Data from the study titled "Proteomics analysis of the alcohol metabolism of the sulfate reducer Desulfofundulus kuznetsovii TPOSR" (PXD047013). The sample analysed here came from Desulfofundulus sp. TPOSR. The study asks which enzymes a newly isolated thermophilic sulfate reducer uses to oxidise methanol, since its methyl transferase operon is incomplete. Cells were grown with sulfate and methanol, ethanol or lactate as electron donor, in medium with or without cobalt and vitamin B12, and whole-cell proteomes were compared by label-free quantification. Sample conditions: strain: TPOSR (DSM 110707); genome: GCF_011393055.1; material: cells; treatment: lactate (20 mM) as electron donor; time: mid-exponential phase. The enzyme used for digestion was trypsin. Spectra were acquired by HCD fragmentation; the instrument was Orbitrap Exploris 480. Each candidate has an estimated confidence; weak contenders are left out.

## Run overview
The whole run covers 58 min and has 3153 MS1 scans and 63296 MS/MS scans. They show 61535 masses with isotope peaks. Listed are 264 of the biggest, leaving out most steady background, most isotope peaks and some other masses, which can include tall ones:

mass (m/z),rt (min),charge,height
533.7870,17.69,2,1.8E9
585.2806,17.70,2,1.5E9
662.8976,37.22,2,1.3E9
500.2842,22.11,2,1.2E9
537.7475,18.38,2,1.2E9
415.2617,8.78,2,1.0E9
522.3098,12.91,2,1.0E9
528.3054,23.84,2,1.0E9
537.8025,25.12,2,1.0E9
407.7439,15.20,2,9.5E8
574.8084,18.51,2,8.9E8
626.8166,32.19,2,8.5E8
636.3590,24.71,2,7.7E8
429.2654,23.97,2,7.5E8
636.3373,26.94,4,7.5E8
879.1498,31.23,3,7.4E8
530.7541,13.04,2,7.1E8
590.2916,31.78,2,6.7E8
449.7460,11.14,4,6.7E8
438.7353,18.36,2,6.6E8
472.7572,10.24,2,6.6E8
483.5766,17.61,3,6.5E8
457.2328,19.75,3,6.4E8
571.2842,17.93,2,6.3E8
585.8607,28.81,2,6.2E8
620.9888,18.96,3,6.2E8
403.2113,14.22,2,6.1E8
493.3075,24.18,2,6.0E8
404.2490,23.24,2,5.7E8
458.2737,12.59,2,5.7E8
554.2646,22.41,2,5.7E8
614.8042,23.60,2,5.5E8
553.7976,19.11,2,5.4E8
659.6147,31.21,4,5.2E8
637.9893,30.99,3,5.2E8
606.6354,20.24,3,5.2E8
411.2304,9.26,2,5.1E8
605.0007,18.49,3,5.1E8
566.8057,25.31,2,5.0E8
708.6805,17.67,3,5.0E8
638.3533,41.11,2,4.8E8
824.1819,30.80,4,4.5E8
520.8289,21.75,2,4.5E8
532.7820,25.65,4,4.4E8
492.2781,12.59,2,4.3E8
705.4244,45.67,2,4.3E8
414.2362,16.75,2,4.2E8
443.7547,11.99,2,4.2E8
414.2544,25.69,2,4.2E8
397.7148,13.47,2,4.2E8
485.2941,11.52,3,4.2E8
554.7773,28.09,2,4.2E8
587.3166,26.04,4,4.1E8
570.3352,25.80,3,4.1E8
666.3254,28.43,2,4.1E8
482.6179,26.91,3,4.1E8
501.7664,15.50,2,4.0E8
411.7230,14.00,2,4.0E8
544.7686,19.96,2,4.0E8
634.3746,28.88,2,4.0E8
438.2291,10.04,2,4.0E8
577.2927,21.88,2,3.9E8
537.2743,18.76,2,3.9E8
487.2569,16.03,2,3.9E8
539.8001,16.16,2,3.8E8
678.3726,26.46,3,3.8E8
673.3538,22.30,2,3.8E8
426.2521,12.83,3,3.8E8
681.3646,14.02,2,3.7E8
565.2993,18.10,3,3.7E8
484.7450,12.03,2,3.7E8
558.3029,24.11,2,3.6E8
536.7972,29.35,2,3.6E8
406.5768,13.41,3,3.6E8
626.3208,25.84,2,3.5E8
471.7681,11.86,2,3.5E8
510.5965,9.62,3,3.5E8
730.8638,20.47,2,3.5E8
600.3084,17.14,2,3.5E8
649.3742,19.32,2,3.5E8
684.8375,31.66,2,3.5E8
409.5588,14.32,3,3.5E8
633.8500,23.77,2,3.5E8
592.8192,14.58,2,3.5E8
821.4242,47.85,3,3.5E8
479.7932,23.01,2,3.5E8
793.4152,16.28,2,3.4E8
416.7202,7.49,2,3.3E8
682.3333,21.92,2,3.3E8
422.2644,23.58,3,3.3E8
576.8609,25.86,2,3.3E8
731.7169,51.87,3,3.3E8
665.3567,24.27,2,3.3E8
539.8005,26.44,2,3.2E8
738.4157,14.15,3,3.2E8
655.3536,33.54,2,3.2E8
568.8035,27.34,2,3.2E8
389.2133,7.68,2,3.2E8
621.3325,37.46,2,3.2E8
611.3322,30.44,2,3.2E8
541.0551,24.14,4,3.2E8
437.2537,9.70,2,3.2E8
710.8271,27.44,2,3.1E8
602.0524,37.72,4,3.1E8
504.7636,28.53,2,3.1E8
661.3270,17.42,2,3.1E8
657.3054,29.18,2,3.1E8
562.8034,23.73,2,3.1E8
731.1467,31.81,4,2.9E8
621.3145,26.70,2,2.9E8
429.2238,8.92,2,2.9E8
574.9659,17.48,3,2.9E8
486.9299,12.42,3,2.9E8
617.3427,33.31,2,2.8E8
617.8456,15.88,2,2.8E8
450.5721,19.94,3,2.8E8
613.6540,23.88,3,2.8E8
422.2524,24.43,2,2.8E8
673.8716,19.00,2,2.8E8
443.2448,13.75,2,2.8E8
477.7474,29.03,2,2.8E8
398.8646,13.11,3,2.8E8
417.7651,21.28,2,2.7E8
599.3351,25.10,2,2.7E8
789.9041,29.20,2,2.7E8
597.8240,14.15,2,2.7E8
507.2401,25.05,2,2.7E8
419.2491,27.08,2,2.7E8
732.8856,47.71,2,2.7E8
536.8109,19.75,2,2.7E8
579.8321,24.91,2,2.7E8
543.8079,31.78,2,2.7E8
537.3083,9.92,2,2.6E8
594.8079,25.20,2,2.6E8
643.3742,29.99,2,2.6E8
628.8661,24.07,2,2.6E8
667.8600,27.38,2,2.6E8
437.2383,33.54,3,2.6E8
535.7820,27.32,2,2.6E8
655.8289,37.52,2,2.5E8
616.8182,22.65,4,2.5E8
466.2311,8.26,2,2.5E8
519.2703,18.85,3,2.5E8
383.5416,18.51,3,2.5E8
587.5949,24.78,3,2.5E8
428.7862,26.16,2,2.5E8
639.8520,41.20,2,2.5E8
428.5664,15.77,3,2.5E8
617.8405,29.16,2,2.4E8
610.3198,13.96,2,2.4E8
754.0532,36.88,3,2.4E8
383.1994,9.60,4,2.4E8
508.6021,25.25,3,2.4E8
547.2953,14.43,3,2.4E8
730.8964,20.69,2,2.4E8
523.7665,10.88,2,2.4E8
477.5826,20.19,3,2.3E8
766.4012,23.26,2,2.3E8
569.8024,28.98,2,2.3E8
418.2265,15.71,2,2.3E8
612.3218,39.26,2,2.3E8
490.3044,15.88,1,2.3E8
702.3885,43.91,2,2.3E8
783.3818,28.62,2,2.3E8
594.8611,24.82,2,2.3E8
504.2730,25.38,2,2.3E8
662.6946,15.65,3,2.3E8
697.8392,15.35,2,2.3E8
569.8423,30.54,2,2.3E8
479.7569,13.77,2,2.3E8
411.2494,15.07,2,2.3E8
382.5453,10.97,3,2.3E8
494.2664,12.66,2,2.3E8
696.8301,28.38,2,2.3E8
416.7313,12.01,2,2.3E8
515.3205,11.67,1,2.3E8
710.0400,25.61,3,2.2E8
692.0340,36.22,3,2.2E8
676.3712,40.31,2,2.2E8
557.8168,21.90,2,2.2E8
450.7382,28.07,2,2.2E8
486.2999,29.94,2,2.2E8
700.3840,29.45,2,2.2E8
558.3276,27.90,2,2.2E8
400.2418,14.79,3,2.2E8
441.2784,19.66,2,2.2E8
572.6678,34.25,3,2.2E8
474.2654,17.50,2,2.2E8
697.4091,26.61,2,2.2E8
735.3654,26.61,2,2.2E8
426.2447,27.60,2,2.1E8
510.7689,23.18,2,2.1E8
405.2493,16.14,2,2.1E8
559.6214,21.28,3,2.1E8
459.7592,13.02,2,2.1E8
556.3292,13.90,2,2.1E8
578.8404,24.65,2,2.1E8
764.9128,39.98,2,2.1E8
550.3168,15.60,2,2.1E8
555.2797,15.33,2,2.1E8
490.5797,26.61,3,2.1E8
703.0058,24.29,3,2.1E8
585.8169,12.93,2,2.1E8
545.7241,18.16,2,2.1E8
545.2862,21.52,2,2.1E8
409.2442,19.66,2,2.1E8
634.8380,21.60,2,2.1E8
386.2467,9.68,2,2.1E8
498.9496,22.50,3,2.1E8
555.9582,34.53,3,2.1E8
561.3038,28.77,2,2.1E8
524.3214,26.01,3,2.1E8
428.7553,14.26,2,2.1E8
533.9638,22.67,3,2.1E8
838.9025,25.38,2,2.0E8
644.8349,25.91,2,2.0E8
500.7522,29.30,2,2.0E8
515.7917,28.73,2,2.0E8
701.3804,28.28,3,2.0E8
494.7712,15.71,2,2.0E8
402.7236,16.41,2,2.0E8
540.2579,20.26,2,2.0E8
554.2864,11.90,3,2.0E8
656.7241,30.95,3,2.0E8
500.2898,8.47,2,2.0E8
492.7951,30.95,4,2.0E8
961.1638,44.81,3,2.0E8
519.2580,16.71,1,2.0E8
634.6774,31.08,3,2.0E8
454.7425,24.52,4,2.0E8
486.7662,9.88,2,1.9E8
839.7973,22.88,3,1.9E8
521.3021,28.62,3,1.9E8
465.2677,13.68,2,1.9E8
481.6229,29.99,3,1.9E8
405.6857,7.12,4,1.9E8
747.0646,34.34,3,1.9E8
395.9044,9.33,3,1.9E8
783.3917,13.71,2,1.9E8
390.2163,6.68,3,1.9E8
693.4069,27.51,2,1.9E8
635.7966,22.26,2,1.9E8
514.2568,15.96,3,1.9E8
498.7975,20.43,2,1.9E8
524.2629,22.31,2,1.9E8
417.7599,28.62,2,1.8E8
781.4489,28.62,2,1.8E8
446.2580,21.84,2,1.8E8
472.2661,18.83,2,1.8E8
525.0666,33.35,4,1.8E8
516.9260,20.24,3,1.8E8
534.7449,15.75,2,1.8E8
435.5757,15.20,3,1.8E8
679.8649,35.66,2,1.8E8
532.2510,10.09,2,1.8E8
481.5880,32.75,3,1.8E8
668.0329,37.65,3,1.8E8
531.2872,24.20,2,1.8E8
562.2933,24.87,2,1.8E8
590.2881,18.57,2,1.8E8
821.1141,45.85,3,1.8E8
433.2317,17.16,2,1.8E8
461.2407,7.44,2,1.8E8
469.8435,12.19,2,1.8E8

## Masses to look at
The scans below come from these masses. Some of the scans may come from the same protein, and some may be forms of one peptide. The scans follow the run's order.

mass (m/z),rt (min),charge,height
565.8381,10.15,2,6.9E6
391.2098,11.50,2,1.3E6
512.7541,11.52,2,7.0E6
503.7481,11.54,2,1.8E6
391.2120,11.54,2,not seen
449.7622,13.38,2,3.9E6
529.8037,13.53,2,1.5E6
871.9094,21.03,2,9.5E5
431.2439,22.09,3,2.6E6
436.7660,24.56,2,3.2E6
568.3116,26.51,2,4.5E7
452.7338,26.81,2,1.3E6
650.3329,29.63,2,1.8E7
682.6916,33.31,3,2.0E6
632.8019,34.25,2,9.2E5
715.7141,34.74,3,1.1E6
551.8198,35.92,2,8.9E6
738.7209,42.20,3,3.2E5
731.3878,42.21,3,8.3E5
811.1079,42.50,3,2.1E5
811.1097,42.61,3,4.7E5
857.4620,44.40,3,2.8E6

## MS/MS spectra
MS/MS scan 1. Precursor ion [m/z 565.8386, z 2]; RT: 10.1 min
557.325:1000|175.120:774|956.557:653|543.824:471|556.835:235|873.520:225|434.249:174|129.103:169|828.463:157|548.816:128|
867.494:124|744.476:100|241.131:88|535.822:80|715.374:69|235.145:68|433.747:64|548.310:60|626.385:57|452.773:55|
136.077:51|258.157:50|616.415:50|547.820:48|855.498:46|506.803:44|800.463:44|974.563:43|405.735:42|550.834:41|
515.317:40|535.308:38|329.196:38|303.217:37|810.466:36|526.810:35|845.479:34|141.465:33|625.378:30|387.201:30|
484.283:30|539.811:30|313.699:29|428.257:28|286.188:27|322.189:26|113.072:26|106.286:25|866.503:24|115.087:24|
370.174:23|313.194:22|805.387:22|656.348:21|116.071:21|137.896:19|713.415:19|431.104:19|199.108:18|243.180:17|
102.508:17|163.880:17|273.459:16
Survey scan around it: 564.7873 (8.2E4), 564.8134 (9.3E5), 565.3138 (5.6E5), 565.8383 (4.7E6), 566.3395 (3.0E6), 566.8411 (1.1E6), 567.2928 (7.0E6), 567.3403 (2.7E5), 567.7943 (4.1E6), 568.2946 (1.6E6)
Peak annotations:
* 175.120 = y1+ +R
* 303.217 = y2+ +K
* 616.415 = y5+ +SLL
* 744.476 = y6+ +Q
* 873.520 = y7+ +E
* 515.317 = y8++ +R
* 258.157 = b2+ +TR
* 387.201 = b3+ +E
* 715.374 = b6+ +QSL
* 828.463 = b7+ +L
* 956.557 = b8+ +K
* 286.188 = y2-NH3+
* 428.257 = y7-H2O++
* 506.803 = y8-NH3++
* 241.131 = b2-NH3+
* 370.174 = b3-NH3+
* 800.463 = a7+
* 556.835 = p-H2O++
* 557.325 = p-NH3++
Candidate: TREQSLLKR
Assignment confidence: confident
Other possibilities: none in contention
From: Phenylalanine--tRNA ligase beta subunit (pheT, A0A1M6F6K9, Desulfofundulus thermosubterraneus)

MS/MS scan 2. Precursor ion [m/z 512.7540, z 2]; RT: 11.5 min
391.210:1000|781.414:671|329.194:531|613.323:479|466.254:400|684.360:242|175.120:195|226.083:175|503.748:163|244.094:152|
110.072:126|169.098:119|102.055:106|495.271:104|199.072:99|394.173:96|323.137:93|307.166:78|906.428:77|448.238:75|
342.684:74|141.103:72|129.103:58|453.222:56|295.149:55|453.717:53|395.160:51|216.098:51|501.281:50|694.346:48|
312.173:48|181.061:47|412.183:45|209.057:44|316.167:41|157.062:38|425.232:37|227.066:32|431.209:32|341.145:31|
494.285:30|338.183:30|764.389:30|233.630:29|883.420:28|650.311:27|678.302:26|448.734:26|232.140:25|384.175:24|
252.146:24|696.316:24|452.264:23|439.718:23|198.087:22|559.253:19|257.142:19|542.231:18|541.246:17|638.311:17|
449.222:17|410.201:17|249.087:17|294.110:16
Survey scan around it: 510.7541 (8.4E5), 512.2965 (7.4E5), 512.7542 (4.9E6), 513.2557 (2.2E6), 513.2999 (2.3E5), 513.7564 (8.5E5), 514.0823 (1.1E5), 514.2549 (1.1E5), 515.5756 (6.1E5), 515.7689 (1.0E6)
Peak annotations:
* 175.120 = y1+ +R
* 232.140 = y2+ +G
* 329.194 = y3+ +P
* 466.254 = y4+ +H
* 233.630 = y4++
* 613.323 = y5+ +F
* 307.166 = y5++
* 684.360 = y6+ +A
* 342.684 = y6++
* 781.414 = y7+ +P
* 391.210 = y7++
* 244.094 = b2+ +EN
* 341.145 = b3+ +P
* 412.183 = b4+ +A
* 559.253 = b5+ +F
* 696.316 = b6+ +H
* 764.389 = y7-NH3+
* 439.718 = y8-NH3++
* 226.083 = b2-H2O+
* 227.066 = b2-NH3+
* 323.137 = b3-H2O+
* 394.173 = b4-H2O+
* 395.160 = b4-NH3+
* 541.246 = b5-H2O+
* 542.231 = b5-NH3+
* 678.302 = b6-H2O+
* 102.055 = a1+
* 216.098 = a2+
* 503.748 = p-H2O++
* 141.103 = int PA-CO
* 169.098 = int PA
* 316.167 = int PAF
* 110.072 = imm. H
Candidate: ENPAFHPGR
Assignment confidence: confident
Other possibilities: none in contention
From: a variant or close relative of Phenylalanine--tRNA ligase beta subunit (pheT, A0A1M6F6K9, Desulfofundulus thermosubterraneus)

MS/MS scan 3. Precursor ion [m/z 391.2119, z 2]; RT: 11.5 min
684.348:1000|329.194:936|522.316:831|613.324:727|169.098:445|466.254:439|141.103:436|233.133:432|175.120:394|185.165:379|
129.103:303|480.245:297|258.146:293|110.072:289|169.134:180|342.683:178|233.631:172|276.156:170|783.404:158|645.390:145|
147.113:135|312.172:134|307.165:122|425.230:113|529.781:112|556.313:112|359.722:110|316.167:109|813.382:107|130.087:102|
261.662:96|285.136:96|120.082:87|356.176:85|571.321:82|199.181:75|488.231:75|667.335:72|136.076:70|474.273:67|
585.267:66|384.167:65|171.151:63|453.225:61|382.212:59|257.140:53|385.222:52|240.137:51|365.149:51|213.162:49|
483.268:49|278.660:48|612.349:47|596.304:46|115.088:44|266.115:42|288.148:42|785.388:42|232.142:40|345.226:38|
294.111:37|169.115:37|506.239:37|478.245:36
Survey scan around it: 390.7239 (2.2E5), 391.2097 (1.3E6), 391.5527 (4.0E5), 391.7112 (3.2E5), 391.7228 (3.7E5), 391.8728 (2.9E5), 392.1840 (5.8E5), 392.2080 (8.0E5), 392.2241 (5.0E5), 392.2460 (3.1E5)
Against scan 2, the neutral mass is about 243.08 Da lighter. The two peak together, so the shorter may have broken off the longer in the ion source. Shared peaks include scan 2's y1+, y2+, y3+, y4+, y4++, y5+, y5++ and y6++. Shifted by that mass: that scan's b4+ to 169.098 (b2+ here), b5+ to 316.167 (b3+ here), b6+ to 453.225 (b4+ here).
Peak annotations:
* 175.120 = y1+ +R
* 232.142 = y2+ +G
* 329.194 = y3+ +P
* 466.254 = y4+ +H
* 233.631 = y4++
* 613.324 = y5+ +F
* 307.165 = y5++
* 342.683 = y6++ +A
* 169.098 = b2+ +PA
* 316.167 = b3+ +F
* 453.225 = b4+ +H
* 667.335 = y6-NH3+
* 141.103 = a2+
* 425.230 = a4+
* 257.140 = int FH-CO
* 285.136 = int FH
* 356.176 = int AFH
* 110.072 = imm. H
* 120.082 = imm. F
Candidate: PAFHPGR
Assignment confidence: confident
Other possibilities: none in contention
From: a variant or close relative of Phenylalanine--tRNA ligase beta subunit (pheT, A0A1M6F6K9, Desulfofundulus thermosubterraneus)

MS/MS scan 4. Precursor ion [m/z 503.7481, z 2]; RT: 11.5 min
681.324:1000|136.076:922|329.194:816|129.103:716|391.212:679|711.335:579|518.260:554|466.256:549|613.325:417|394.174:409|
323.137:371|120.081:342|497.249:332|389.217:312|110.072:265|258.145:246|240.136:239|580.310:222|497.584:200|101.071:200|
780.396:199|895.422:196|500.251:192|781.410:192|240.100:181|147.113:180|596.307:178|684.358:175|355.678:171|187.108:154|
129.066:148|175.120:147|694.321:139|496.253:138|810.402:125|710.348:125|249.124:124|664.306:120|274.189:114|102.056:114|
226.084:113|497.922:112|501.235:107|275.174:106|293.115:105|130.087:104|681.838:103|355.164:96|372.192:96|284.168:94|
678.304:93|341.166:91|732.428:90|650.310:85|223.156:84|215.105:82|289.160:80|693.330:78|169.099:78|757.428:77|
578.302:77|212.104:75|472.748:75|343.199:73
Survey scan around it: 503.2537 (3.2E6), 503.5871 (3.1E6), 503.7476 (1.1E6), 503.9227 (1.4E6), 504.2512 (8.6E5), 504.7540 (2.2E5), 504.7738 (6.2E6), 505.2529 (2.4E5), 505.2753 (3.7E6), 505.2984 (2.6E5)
Against scan 2, this peptide measures about 18.01 Da lighter. The peaks in common include that scan's y1+, y3+, y4+, y5+, y6+, y7+ and y7++. Shifted by that mass: scan 2's b2+ to 226.084, b3+ to 323.137, b4+ to 394.174, b6+ to 678.304.
Peak annotations:
* 175.120 = y1+ +R
* 329.194 = y3+ +PG
* 466.256 = y4+ +H
* 613.325 = y5+ +F
* 684.358 = y6+ +A
* 781.410 = y7+ +P
* 391.212 = y7++
* 226.084 = b2+ +[Glu->pyro-Glu]-EN
* 323.137 = b3+ +P
* 394.174 = b4+ +A
* 678.304 = b6+ +FH
* 650.310 = a6+
* 102.056 = imm. E
* 110.072 = imm. H
* 120.081 = imm. F
Candidate: [Glu->pyro-Glu]-ENPAFHPGR
Assignment confidence: leaning
Other possibilities: none in contention
From: a variant or close relative of Phenylalanine--tRNA ligase beta subunit (pheT, A0A1M6F6K9, Desulfofundulus thermosubterraneus), if the peptide is right

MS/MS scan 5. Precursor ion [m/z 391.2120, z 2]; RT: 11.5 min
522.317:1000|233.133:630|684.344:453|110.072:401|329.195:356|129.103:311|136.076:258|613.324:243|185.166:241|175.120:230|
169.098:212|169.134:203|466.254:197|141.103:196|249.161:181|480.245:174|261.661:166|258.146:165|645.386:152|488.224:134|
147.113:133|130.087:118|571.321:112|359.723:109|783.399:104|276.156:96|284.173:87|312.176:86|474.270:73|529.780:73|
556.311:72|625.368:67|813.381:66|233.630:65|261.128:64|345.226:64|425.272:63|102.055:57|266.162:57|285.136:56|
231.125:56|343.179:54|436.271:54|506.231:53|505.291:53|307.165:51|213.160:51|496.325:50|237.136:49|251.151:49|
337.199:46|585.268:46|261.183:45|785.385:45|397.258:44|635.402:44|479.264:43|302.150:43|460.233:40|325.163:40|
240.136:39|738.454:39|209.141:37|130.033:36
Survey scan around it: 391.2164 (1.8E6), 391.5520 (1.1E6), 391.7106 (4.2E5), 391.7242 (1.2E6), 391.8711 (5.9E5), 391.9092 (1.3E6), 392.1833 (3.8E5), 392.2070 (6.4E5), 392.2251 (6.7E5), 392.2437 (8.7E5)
The same precursor as scan 3 and at about the same time. The peaks in common include scan 3's b2+, y1+, y3+, y4+, y4++, y5+ and y5++.
Peak annotations:
* 175.120 = y1+ +R
* 329.195 = y3+ +PG
* 466.254 = y4+ +H
* 233.630 = y4++
* 613.324 = y5+ +F
* 307.165 = y5++
* 169.098 = b2+ +PA
* 141.103 = a2+
* 110.072 = imm. H
Candidate: PAFHPGR
Assignment confidence: confident
Other possibilities: none in contention
From: a variant or close relative of Phenylalanine--tRNA ligase beta subunit (pheT, A0A1M6F6K9, Desulfofundulus thermosubterraneus)

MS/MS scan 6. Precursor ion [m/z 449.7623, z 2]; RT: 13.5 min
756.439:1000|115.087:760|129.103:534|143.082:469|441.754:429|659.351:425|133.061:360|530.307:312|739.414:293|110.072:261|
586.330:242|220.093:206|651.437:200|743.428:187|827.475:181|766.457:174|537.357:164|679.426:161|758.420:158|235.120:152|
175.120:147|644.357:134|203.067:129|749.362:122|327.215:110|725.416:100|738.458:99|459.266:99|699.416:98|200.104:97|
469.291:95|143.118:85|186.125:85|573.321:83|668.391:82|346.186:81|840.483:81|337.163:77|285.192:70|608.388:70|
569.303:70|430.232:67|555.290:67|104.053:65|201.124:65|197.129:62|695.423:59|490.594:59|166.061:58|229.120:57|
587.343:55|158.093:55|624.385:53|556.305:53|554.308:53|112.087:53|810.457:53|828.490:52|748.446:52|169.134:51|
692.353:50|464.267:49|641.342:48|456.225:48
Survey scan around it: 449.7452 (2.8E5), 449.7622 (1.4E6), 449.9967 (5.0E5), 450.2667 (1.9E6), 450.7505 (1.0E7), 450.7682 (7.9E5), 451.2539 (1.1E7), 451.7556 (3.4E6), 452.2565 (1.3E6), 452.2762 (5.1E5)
Peak annotations:
* 133.061 = y1+ +N
* 220.093 = y2+ +S
* 430.232 = y4+ +PI
* 586.330 = y5+ +R
* 699.416 = y6+ +I
* 756.439 = y7+ +G
* 827.475 = y8+ +A
* 143.082 = b2+ +AA
* 200.104 = b3+ +G
* 469.291 = b5+ +IR
* 679.426 = b7+ +PI
* 766.457 = b8+ +S
* 203.067 = y2-NH3+
* 569.303 = y5-NH3+
* 739.414 = y7-NH3+
* 810.457 = y8-NH3+
* 748.446 = b8-H2O+
* 115.087 = a2+
* 651.437 = a7+
* 201.124 = int IS
* 327.215 = int GIR
* 112.087 = imm. R-NH3
Candidate: AAGIRPISN
Assignment confidence: confident
Other possibilities: none in contention
From: Phenylalanine--tRNA ligase beta subunit (pheT, A0A1M6F6K9, Desulfofundulus thermosubterraneus)

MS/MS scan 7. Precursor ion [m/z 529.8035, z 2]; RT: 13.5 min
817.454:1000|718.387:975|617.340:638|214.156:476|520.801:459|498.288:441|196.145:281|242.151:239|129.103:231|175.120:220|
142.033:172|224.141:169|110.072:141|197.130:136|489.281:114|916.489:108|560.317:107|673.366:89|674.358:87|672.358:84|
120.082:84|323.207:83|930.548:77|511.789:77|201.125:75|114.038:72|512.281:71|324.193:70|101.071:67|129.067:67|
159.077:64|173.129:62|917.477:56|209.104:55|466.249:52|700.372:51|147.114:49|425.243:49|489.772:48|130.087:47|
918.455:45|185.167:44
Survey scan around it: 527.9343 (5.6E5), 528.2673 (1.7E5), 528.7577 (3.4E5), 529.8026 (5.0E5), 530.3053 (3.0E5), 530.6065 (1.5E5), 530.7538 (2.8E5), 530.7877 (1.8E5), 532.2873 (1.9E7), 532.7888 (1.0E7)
Peak annotations:
* 175.120 = y1+ +R
* 489.281 = y4+ +TNV
* 560.317 = y5+ +A
* 617.340 = y6+ +G
* 718.387 = y7+ +T
* 817.454 = y8+ +V
* 930.548 = y9+ +I
* 242.151 = b2+ +QI
* 700.372 = y7-H2O+
* 224.141 = b2-H2O+
* 323.207 = b3-H2O+
* 324.193 = b3-NH3+
* 425.243 = b4-NH3+
* 101.071 = a1+
* 214.156 = a2+
* 520.801 = p-H2O++
* 129.067 = int GA
* 159.077 = int TG
* 173.129 = int VT-CO
* 201.125 = int VT
Candidate: QIVTGATNVR
Assignment confidence: confident
Other possibilities: none in contention
From: Phenylalanine--tRNA ligase beta subunit (pheT, A0A1M6F6K9, Desulfofundulus thermosubterraneus)

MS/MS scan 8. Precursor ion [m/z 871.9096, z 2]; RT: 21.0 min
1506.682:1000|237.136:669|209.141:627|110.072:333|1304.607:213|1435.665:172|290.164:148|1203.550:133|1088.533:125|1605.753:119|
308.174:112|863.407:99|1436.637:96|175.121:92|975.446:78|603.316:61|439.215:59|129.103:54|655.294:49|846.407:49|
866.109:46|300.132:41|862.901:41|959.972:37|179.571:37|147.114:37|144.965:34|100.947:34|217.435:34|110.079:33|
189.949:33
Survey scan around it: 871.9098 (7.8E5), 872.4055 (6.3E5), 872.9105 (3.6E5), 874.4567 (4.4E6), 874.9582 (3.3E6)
Peak annotations:
* 175.121 = y1+ +R
* 603.316 = y5+
* 846.407 = y7+ +NE
* 975.446 = y8+ +E
* 1088.533 = y9+ +L
* 1203.550 = y10+ +D
* 1304.607 = y11+ +T
* 1435.665 = y12+ +M
* 1506.682 = y13+ +A
* 1605.753 = y14+ +V
* 237.136 = b2+ +HV
* 308.174 = b3+ +A
* 439.215 = b4+ +M
* 655.294 = b6+ +TD
* 290.164 = b3-H2O+
* 209.141 = a2+
* 862.901 = p-H2O++
* 863.407 = p-NH3++
* 110.072 = imm. H
Candidate: HVAMTDLENEEAVER
Assignment confidence: confident
Other possibilities: none in contention
From: GTPase Obg (obg, A0A1M6FI30, Desulfofundulus thermosubterraneus)

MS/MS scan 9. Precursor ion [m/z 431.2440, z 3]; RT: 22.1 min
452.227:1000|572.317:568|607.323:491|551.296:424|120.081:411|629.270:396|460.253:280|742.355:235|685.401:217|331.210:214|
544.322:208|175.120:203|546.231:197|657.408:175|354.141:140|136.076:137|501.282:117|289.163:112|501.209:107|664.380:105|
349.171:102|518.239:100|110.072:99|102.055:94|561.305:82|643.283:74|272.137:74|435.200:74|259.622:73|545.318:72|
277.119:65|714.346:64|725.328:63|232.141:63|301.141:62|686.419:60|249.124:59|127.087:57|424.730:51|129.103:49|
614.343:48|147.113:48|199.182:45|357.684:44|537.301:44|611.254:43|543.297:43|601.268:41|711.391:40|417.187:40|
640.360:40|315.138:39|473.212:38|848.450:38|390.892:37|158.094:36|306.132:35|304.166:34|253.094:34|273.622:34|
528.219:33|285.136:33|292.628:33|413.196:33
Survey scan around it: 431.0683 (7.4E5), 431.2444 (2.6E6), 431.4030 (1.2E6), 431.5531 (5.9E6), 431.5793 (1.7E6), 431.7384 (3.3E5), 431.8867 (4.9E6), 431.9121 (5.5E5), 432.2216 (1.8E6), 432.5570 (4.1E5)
Peak annotations:
* 175.120 = y1+ +R
* 232.141 = y2+ +G
* 331.210 = y3+ +V
* 460.253 = y4+ +E
* 607.323 = y5+ +F
* 304.166 = y5++
* 501.282 = b5+
* 572.317 = b6+ +A
* 685.401 = b7+ +I
* 158.094 = y1-NH3+
* 544.322 = a6+
* 657.408 = a7+
* 102.055 = imm. E
* 120.081 = imm. F
Candidate: RVTSGAIFEVGR
Assignment confidence: confident
Other possibilities: none in contention
From: Phenylalanine--tRNA ligase beta subunit (pheT, A0A1M6F6K9, Desulfofundulus thermosubterraneus)
Likely interfering peptide: TDHFQLVYNR (3+, m/z 431.55): y2+ 289.163, b3+ 354.141, y3+ 452.227, b4+ 501.209, y4+ 551.296, b5+ 629.270, y5+ 664.380, b6+ 742.355

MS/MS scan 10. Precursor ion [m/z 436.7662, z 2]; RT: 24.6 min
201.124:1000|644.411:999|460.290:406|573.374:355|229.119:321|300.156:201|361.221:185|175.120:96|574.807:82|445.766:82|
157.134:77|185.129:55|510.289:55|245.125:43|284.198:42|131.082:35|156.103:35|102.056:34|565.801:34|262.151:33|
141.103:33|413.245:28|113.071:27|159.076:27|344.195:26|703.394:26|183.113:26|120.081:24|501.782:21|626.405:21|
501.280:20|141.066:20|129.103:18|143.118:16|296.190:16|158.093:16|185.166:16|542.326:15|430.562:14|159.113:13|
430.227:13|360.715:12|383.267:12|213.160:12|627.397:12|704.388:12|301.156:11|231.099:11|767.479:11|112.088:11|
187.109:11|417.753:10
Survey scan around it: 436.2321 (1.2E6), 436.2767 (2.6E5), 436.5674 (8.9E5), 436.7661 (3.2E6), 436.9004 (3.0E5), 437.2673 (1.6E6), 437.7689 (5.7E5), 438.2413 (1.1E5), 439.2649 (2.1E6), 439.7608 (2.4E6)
Peak annotations:
* 175.120 = y1+ +R
* 262.151 = y2+ +S
* 361.221 = y3+ +V
* 460.290 = y4+ +V
* 573.374 = y5+ +L
* 644.411 = y6+ +A
* 229.119 = b2+ +DI
* 300.156 = b3+ +A
* 413.245 = b4+ +L
* 158.093 = y1-NH3+
* 245.125 = y2-NH3+
* 344.195 = y3-NH3+
* 626.405 = y6-H2O+
* 201.124 = a2+
* 157.134 = int IA-CO
* 159.113 = int VS-CO
* 185.129 = int IA
* 185.166 = int LV-CO
* 187.109 = int VS
* 213.160 = int LV
* 284.198 = int ALV
* 383.267 = int ALVV
* 112.088 = imm. R-NH3
Candidate: DIALVVSR
Assignment confidence: confident
Other possibilities: none in contention
From: Phenylalanine--tRNA ligase beta subunit (pheT, A0A1M6F6K9, Desulfofundulus thermosubterraneus)

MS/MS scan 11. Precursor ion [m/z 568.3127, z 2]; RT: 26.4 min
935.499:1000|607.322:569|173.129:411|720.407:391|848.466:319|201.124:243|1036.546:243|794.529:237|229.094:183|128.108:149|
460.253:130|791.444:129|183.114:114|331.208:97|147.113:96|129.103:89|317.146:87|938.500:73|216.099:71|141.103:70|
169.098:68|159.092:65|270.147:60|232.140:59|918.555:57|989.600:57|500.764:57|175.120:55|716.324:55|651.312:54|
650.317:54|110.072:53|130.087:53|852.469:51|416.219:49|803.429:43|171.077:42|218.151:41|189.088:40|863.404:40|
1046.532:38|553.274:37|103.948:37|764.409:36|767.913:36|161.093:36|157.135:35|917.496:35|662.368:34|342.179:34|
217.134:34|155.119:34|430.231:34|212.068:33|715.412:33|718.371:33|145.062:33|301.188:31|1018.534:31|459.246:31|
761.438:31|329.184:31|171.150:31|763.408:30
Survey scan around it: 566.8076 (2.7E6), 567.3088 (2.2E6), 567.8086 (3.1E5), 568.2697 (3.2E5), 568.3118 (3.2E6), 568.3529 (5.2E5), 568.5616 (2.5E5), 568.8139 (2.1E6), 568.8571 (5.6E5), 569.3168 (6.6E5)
Compared with scan 9, this peptide measures about 156.10 Da lighter. Recurring here: that scan's y1+, y2+, y3+, y4+ and y5+. Moved by the same mass: that scan's b6+ to 416.219 (b5+ here).
Peak annotations:
* 175.120 = y1+ +R
* 232.140 = y2+ +G
* 331.208 = y3+ +V
* 460.253 = y4+ +E
* 607.322 = y5+ +F
* 720.407 = y6+ +I
* 791.444 = y7+ +A
* 848.466 = y8+ +G
* 935.499 = y9+ +S
* 1036.546 = y10+ +T
* 201.124 = b2+ +VT
* 416.219 = b5+ +SGA
* 917.496 = y9-H2O+
* 459.246 = y9-H2O++
* 1018.534 = y10-H2O+
* 183.114 = b2-H2O+
* 270.147 = b3-H2O+
* 173.129 = a2+
* 145.062 = int SG
* 161.093 = int TS-CO
* 171.077 = int TS-H2O
* 189.088 = int TS
* 216.099 = int SGA
* 317.146 = int TSGA
* 329.184 = int SGAI
Candidate: VTSGAIFEVGR
Assignment confidence: confident
Other possibilities: none in contention
From: Phenylalanine--tRNA ligase beta subunit (pheT, A0A1M6F6K9, Desulfofundulus thermosubterraneus)

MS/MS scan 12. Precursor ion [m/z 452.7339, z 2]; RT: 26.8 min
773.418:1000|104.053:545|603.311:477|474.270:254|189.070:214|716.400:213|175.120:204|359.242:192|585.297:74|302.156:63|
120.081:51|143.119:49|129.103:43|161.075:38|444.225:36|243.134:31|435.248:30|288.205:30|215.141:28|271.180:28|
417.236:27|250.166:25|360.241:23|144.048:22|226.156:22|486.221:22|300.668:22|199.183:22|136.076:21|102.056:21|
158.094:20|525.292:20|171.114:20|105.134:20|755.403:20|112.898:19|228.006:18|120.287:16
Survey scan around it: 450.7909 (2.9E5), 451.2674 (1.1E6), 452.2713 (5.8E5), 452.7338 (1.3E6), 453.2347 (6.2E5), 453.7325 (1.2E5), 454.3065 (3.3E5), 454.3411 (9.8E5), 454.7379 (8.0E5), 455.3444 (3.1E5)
Peak annotations:
* 175.120 = y1+ +R
* 288.205 = y2+ +L
* 359.242 = y3+ +A
* 474.270 = y4+ +D
* 603.311 = y5+ +E
* 716.400 = y6+ +L
* 773.418 = y7+ +G
* 189.070 = b2+ +MG
* 302.156 = b3+ +L
* 158.094 = y1-NH3+
* 271.180 = y2-NH3+
* 585.297 = y5-H2O+
* 755.403 = y7-H2O+
* 161.075 = a2+
* 444.225 = p-NH3++
* 143.119 = int GL-CO
* 171.114 = int GL
* 215.141 = int LE-CO
* 243.134 = int LE
* 102.056 = imm. E
* 104.053 = imm. M
Candidate: MGLEDALR
Assignment confidence: confident
Other possibilities: none in contention
From: GTPase Obg (obg, A0A1M6FI30, Desulfofundulus thermosubterraneus)

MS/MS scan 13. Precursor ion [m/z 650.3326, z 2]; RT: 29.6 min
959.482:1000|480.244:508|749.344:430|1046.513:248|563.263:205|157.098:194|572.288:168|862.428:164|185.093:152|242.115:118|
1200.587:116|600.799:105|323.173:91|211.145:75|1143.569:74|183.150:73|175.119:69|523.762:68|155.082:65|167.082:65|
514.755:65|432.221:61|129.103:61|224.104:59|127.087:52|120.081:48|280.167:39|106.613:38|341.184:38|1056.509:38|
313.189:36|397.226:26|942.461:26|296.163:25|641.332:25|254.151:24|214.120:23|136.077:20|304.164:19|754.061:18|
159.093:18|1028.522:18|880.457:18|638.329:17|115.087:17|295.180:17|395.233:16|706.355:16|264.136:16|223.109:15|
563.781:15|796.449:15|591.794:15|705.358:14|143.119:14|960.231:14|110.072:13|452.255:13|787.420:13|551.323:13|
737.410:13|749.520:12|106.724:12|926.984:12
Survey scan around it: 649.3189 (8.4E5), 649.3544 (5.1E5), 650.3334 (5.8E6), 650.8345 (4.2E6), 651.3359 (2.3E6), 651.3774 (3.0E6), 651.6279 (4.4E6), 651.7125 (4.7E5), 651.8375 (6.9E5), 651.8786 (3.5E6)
Peak annotations:
* 175.119 = y1+ +R
* 304.164 = y2+ +E
* 432.221 = y3+ +Q
* 563.263 = y4+ +M
* 749.344 = y5+ +W
* 862.428 = y6+ +L
* 959.482 = y7+ +P
* 480.244 = y7++
* 1046.513 = y8+ +S
* 523.762 = y8++
* 1143.569 = y9+ +P
* 572.288 = y9++
* 1200.587 = y10+ +G
* 600.799 = y10++
* 157.098 = b2+ +VG
* 254.151 = b3+ +P
* 341.184 = b4+ +S
* 551.323 = b6+ +PL
* 942.461 = y7-NH3+
* 514.755 = y8-H2O++
* 591.794 = y10-H2O++
* 323.173 = b4-H2O+
* 129.103 = a2+
* 313.189 = a4+
* 641.332 = p-H2O++
* 127.087 = int GP-CO
* 155.082 = int GP
* 167.082 = int PS-H2O
* 183.150 = int PL-CO
* 185.093 = int PS
* 211.145 = int PL
* 224.104 = int GPS-H2O
* 242.115 = int GPS
* 395.233 = int PSPL
* 397.226 = int PLW
* 159.093 = imm. W
Candidate: VGPSPLWMQER
Assignment confidence: confident
Other possibilities: none in contention
From: Phenylalanine--tRNA ligase beta subunit (pheT, A0A1M6F6K9, Desulfofundulus thermosubterraneus)

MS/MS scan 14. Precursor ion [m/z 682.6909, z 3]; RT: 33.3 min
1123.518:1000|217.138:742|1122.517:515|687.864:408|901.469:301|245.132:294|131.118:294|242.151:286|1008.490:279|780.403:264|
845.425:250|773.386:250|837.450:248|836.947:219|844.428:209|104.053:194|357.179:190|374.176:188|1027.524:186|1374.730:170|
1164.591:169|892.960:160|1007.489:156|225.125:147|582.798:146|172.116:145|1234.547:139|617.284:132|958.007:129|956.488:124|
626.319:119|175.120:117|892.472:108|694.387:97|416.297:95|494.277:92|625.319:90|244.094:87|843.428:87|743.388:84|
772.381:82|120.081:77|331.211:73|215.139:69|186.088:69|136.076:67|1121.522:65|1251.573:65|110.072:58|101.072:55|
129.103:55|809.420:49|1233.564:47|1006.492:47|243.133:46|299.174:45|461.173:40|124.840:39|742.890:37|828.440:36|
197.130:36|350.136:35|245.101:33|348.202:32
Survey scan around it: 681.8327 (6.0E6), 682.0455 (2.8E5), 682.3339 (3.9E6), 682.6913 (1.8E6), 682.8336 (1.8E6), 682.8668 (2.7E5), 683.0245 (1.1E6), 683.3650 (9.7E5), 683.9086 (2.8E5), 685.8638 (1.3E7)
Peak annotations:
* 416.297 = y3+ +RLK
* 694.387 = y5+ +YD
* 809.420 = y6+ +D
* 956.488 = y7+ +F
* 1027.524 = y8+ +A
* 1164.591 = y9+ +H
* 582.798 = y9++
* 1374.730 = y11+ +PL
* 687.864 = y11++
* 780.403 = y13++ +GQ
* 836.947 = y14++ +L
* 901.469 = y15++ +E
* 958.007 = y16++ +L
* 245.132 = b2+ +ML
* 374.176 = b3+ +E
* 129.103 = y1-H2O+
* 742.890 = y12-H2O++
* 743.388 = y12-NH3++
* 828.440 = y14-NH3++
* 892.472 = y15-H2O++
* 892.960 = y15-NH3++
* 217.138 = a2+
* 186.088 = int GQ
* 215.139 = int LE-CO
* 225.125 = int LE-H2O
* 243.133 = int LE
* 299.174 = int LGQ
* 348.202 = int PLH
* 101.072 = imm. Q
* 104.053 = imm. M
* 110.072 = imm. H
* 120.081 = imm. F
* 136.076 = imm. Y
* 837.450 = y14++ iso1
Candidate: MLELGQPLHAFDYDRLK
Assignment confidence: confident
Other possibilities: none in contention
From: Phenylalanine--tRNA ligase beta subunit (pheT, A0A1M6F6K9, Desulfofundulus thermosubterraneus)

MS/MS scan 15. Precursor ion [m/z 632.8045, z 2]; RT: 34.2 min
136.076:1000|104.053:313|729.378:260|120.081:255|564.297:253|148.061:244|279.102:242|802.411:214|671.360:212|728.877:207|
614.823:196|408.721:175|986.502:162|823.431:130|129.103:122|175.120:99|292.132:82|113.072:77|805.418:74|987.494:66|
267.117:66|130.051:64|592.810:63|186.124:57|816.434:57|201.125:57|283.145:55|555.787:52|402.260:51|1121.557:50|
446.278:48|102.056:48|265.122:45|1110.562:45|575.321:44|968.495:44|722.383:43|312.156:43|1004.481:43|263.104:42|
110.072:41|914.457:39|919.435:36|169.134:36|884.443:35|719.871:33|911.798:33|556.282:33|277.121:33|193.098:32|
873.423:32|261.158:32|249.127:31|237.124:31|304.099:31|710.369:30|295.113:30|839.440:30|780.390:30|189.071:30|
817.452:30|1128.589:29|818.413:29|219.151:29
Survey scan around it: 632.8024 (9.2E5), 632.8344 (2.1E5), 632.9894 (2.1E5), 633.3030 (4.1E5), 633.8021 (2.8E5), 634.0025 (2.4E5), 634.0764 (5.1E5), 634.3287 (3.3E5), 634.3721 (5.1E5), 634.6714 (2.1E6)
Peak annotations:
* 148.061 = y1+ +E
* 279.102 = y2+ +M
* 446.278 = b4+
* 575.321 = b5+ +E
* 722.383 = b6+ +F
* 823.431 = b7+ +T
* 986.502 = b8+ +Y
* 130.051 = y1-H2O+
* 968.495 = b8-H2O+
* 186.124 = int GK
* 267.117 = int YM-CO
* 277.121 = int FE
* 295.113 = int YM
* 102.056 = imm. E
* 104.053 = imm. M
* 120.081 = imm. F
* 136.076 = imm. Y
Candidate: IGKFEFTYME
Assignment confidence: confident
Other possibilities: none in contention
From: GTPase Obg (obg, A0A1M6FI30, Desulfofundulus thermosubterraneus)

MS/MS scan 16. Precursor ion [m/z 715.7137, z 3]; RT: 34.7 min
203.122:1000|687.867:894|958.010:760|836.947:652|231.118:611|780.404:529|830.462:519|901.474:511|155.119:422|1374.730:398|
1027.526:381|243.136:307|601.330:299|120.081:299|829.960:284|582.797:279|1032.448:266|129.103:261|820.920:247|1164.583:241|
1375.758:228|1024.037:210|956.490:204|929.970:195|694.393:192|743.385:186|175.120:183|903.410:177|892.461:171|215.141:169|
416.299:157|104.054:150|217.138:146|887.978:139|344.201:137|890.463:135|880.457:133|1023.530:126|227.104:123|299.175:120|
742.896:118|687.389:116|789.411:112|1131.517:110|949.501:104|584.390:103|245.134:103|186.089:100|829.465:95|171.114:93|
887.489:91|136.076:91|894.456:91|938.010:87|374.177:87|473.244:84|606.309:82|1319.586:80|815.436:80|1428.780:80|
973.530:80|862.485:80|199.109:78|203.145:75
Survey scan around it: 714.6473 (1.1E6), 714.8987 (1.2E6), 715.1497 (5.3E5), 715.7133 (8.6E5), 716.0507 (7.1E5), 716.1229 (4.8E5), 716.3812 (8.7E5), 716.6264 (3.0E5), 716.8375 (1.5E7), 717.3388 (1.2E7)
Relative to scan 14, this peptide measures about 99.07 Da heavier. The peaks in common include scan 14's y9+, y9++, y11+, y11++, y13++, y14++, y15++ and y16++. Shifted by that mass: that scan's b2+ to 344.201 (b3+ here), b3+ to 473.244 (b4+ here).
Peak annotations:
* 416.299 = y3+ +RLK
* 694.393 = y5+ +YD
* 956.490 = y7+ +FD
* 1027.526 = y8+ +A
* 1164.583 = y9+ +H
* 582.797 = y9++
* 1374.730 = y11+ +PL
* 687.867 = y11++
* 780.404 = y13++ +GQ
* 836.947 = y14++ +L
* 901.474 = y15++ +E
* 958.010 = y16++ +L
* 1023.530 = y17++ +M
* 231.118 = b2+ +VM
* 344.201 = b3+ +L
* 473.244 = b4+ +E
* 129.103 = y1-H2O+
* 742.896 = y12-H2O++
* 743.385 = y12-NH3++
* 892.461 = y15-H2O++
* 949.501 = y16-NH3++
* 203.122 = a2+
* 171.114 = int LG
* 186.089 = int GQ
* 215.141 = int LE-CO
* 217.138 = int ML-CO
* 243.136 = int LE
* 245.134 = int ML
* 299.175 = int LGQ
* 374.177 = int MLE
* 104.054 = imm. M
* 120.081 = imm. F
* 136.076 = imm. Y
* 1024.037 = y17++ iso1
Candidate: VMLELGQPLHAFDYDRLK
Assignment confidence: confident
Other possibilities: none in contention
From: Phenylalanine--tRNA ligase beta subunit (pheT, A0A1M6F6K9, Desulfofundulus thermosubterraneus)

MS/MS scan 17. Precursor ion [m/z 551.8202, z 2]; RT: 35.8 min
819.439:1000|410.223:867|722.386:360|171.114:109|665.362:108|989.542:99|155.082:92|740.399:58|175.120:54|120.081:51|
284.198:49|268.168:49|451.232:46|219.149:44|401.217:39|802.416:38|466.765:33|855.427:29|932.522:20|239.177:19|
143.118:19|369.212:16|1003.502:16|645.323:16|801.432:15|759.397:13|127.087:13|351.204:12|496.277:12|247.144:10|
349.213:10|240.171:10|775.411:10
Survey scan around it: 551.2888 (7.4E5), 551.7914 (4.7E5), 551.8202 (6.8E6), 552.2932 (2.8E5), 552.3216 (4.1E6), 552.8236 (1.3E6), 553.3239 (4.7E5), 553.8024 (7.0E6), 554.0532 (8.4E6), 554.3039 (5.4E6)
Peak annotations:
* 175.120 = y1+ +R
* 451.232 = y3+ +FE
* 665.362 = y5+ +LT
* 722.386 = y6+ +G
* 819.439 = y7+ +P
* 410.223 = y7++
* 932.522 = y8+ +L
* 466.765 = y8++
* 989.542 = y9+ +G
* 171.114 = b2+ +LG
* 284.198 = b3+ +L
* 801.432 = y7-H2O+
* 802.416 = y7-NH3+
* 401.217 = y7-H2O++
* 143.118 = a2+
* 127.087 = int PG-CO
* 155.082 = int PG
* 268.168 = int GLP
* 369.212 = int PGLT
* 645.323 = int PGLTFE
* 120.081 = imm. F
Candidate: LGLPGLTFER
Assignment confidence: confident
Other possibilities: none in contention
From: Phenylalanine--tRNA ligase beta subunit (pheT, A0A1M6F6K9, Desulfofundulus thermosubterraneus)

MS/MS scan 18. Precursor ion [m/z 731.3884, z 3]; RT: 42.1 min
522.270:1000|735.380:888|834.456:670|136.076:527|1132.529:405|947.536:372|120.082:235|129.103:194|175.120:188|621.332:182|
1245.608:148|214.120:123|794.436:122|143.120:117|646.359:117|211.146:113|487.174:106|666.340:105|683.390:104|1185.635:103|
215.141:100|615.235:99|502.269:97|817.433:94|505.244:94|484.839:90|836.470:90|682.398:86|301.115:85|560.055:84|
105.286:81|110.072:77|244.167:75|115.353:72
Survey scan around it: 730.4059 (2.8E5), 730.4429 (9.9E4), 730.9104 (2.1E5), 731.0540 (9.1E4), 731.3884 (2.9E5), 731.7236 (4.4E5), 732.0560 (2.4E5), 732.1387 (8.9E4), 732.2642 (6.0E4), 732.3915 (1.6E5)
Peak annotations:
* 175.120 = y1+ +R
* 522.270 = y4+ +PSY
* 621.332 = y5+ +V
* 735.380 = y6+ +N
* 834.456 = y7+ +V
* 947.536 = y8+ +L
* 646.359 = b6+
* 1132.529 = b11+
* 1245.608 = b12+ +L
* 505.244 = y4-NH3+
* 817.433 = y7-NH3+
* 143.120 = a2+
* 214.120 = int VN
* 301.115 = int GQD
* 120.082 = imm. F
* 136.076 = imm. Y
Candidate: LGFTVQDAGQDLLVNVPSYR
Assignment confidence: fairly confident
Other possibilities: none in contention
From: Phenylalanine--tRNA ligase beta subunit (pheT, A0A1M6F6K9, Desulfofundulus thermosubterraneus)

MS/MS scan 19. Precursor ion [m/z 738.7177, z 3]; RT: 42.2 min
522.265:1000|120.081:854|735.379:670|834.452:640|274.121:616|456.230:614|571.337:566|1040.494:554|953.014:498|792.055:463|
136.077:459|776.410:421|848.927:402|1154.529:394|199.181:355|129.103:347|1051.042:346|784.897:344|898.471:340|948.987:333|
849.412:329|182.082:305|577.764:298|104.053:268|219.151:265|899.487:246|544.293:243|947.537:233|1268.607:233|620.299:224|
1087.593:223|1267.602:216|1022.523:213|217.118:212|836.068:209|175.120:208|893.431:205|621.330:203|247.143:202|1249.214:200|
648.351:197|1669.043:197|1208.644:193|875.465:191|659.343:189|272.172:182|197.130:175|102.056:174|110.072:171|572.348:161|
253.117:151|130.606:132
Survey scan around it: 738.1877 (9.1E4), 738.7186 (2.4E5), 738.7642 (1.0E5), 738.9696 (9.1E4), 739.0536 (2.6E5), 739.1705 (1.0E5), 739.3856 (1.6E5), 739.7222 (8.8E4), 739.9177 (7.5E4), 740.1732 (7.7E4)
Compared with scan 18, the neutral mass is about 21.99 Da heavier. The peaks in common include that scan's y1+, y4+, y5+, y6+, y7+ and y8+. Moved by the same mass: scan 18's b11+ to 1154.529, b12+ to 1267.602.
Peak annotations:
* 175.120 = y1+ +R
* 522.265 = y4+ +PSY
* 621.330 = y5+ +V
* 735.379 = y6+ +N
* 834.452 = y7+ +V
* 947.537 = y8+ +L
* 784.897 = y14++
* 848.927 = y15++ +Q
* 898.471 = y16++ +V
* 948.987 = y17++ +T
* 1022.523 = y18++ +F
* 1051.042 = y19++ +G
* 1154.529 = b11+
* 1267.602 = b12+ +L
* 893.431 = b9-H2O+
* 120.081 = imm. F
* 136.077 = imm. Y
* 1268.607 = b12+ iso1
Candidate: LGFTVQDAGQDLLVNVPSYR plus a sodium ion in place of a proton (+21.982 Da), site not determined
Assignment confidence: fairly confident
Other possibilities: none in contention
From: Phenylalanine--tRNA ligase beta subunit (pheT, A0A1M6F6K9, Desulfofundulus thermosubterraneus)

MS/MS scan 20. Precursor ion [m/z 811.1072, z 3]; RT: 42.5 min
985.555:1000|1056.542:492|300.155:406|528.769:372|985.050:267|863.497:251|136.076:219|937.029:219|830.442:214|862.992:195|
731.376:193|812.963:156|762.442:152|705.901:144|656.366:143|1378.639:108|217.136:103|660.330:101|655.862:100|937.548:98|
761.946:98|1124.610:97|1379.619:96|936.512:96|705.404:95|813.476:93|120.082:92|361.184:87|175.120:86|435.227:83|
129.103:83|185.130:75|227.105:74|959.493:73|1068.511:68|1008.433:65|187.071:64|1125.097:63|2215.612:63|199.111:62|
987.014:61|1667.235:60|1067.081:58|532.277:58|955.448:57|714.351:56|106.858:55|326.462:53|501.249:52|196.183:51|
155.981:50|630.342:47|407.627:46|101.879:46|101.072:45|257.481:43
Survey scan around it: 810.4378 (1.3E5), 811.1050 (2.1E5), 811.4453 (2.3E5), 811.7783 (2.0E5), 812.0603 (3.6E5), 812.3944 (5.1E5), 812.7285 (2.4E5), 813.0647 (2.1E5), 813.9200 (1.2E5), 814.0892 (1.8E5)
Peak annotations:
* 175.120 = y1+ +R
* 361.184 = y3+ +EG
* 731.376 = y6+ +RVD
* 830.442 = y7+ +V
* 655.862 = y12++
* 705.404 = y13++ +V
* 761.946 = y14++ +L
* 862.992 = y16++ +TT
* 936.512 = y17++ +F
* 985.050 = y18++ +P
* 185.130 = b2+ +IA
* 300.155 = b3+ +D
* 714.351 = y6-NH3+
* 120.082 = imm. F
* 136.076 = imm. Y
* 656.366 = y12++ iso1
* 705.901 = y13++ iso1
* 762.442 = y14++ iso1
* 863.497 = y16++ iso1
Candidate: IADYPFTTLVPNLGVVRVDEGR
Assignment confidence: confident
Other possibilities: none in contention
From: GTPase Obg (obg, A0A1M6FI30, Desulfofundulus thermosubterraneus)
Likely interfering peptide: EGLYMIMHFNAAPEVAQELDR (3+, m/z 812.06): b2+ 187.071, y4+ 532.277, y5+ 660.330, y9+ 1056.542, b12+ 1378.639

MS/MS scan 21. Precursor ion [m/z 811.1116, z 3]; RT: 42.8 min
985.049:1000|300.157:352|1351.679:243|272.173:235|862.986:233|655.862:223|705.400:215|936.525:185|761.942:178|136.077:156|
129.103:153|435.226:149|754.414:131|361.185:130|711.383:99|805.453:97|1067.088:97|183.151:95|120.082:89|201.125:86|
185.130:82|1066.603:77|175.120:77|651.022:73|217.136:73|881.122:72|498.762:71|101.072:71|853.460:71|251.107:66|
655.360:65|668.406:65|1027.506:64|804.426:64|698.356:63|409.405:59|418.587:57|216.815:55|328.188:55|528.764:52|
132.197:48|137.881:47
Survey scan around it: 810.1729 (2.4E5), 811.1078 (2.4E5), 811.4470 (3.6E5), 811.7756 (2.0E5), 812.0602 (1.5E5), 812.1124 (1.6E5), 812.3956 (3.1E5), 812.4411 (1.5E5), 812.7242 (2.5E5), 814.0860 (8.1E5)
The same precursor as scan 20 and at about the same time. Shared peaks include scan 20's y1+, y3+, y12++, y13++, y14++, y16++, y17++ and y18++.
Peak annotations:
* 175.120 = y1+ +R
* 361.185 = y3+ +EG
* 655.862 = y12++
* 705.400 = y13++ +V
* 761.942 = y14++ +L
* 862.986 = y16++ +TT
* 936.525 = y17++ +F
* 985.049 = y18++ +P
* 185.130 = b2+ +IA
* 300.157 = b3+ +D
* 120.082 = imm. F
* 136.077 = imm. Y
Candidate: IADYPFTTLVPNLGVVRVDEGR
Assignment confidence: fairly confident
Other possibilities: none in contention
From: GTPase Obg (obg, A0A1M6FI30, Desulfofundulus thermosubterraneus)

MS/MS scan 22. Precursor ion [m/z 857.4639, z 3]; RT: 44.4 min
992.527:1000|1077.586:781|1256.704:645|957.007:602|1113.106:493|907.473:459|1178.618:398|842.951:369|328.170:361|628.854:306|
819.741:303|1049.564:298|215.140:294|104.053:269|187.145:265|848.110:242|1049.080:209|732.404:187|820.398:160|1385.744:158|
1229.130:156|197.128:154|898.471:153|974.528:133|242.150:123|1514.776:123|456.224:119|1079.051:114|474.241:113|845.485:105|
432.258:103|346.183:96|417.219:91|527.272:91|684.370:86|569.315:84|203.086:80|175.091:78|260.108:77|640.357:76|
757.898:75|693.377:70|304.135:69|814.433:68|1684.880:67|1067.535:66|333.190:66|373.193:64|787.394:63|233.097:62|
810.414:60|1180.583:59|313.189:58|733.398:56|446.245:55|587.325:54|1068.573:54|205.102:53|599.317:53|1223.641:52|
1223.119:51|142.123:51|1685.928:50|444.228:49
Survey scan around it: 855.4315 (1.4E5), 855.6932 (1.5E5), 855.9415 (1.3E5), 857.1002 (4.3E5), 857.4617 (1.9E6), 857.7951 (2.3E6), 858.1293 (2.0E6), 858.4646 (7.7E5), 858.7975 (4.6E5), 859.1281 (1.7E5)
Peak annotations:
* 333.190 = y3+ +TGR
* 432.258 = y4+ +V
* 732.404 = y7+ +SNV
* 845.485 = y8+ +I
* 974.528 = y9+ +E
* 1256.704 = y12+ +PGK
* 628.854 = y12++
* 1385.744 = y13+ +E
* 693.377 = y13++
* 1514.776 = y14+ +E
* 757.898 = y14++
* 814.433 = y15++ +L
* 1684.880 = y16+ +G
* 842.951 = y16++
* 907.473 = y17++ +E
* 957.007 = y18++ +V
* 992.527 = y19++ +A
* 1077.586 = y21++ +GL
* 1113.106 = y22++ +A
* 1178.618 = y23++ +M
* 215.140 = b2+ +LT
* 346.183 = b3+ +M
* 417.219 = b4+ +A
* 474.241 = b5+ +G
* 587.325 = b6+ +L
* 684.370 = y13-H2O++
* 898.471 = y17-H2O++
* 1068.573 = y21-H2O++
* 197.128 = b2-H2O+
* 328.170 = b3-H2O+
* 569.315 = b6-H2O+
* 640.357 = b7-H2O+
* 187.145 = a2+
* 446.245 = a5+
* 175.091 = int MA-CO
* 203.086 = int MA
* 205.102 = int TM-CO
* 233.097 = int TM
* 242.150 = int AGL
* 260.108 = int MAG
* 304.135 = int TMA
* 313.189 = int NVV
* 373.193 = int MAGL
* 104.053 = imm. M
Candidate: LTMAGLAVEGLEEPGKEISNVVTGR
Assignment confidence: fairly confident
Other possibilities: none in contention
From: Phenylalanine--tRNA ligase beta subunit (pheT, A0A1M6F6K9, Desulfofundulus thermosubterraneus)

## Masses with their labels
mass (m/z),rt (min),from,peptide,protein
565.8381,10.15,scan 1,TREQSLLKR,pheT
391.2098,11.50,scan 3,PAFHPGR,a variant or close relative of pheT
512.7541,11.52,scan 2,ENPAFHPGR,a variant or close relative of pheT
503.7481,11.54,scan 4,[Glu->pyro-Glu]-ENPAFHPGR (uncertain),"a variant or close relative of pheT, if the peptide is right"
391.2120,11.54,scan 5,PAFHPGR,a variant or close relative of pheT
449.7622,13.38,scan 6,AAGIRPISN,pheT
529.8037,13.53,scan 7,QIVTGATNVR,pheT
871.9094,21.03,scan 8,HVAMTDLENEEAVER,obg
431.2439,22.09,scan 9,RVTSGAIFEVGR,pheT
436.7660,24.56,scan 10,DIALVVSR,pheT
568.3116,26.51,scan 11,VTSGAIFEVGR,pheT
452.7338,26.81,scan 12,MGLEDALR,obg
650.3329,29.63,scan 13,VGPSPLWMQER,pheT
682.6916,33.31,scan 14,MLELGQPLHAFDYDRLK,pheT
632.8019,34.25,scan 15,IGKFEFTYME,obg
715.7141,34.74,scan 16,VMLELGQPLHAFDYDRLK,pheT
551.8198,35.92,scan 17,LGLPGLTFER,pheT
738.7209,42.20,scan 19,LGFTVQDAGQDLLVNVPSYR with a sodium ion in place of a proton (+21.982 Da); the site is not settled,pheT
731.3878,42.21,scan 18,LGFTVQDAGQDLLVNVPSYR,pheT
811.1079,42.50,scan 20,IADYPFTTLVPNLGVVRVDEGR,obg
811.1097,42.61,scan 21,IADYPFTTLVPNLGVVRVDEGR,obg
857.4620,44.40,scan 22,LTMAGLAVEGLEEPGKEISNVVTGR,pheT

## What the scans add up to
- Scans 1, 2, 3, 5, 6, 7, 9, 10, 11, 13, 14, 16, 17, 18, 19 and 22: 14 peptides of Phenylalanine--tRNA ligase beta subunit (pheT, A0A1M6F6K9, Desulfofundulus thermosubterraneus) or of its close relatives. Scan 4 may belong here too.
- Scans 8, 12, 15, 20 and 21: 4 peptides of GTPase Obg (obg, A0A1M6FI30, Desulfofundulus thermosubterraneus). These scans cover residues 196-217, 382-396, 404-411 and 423-432 of its 432 residues.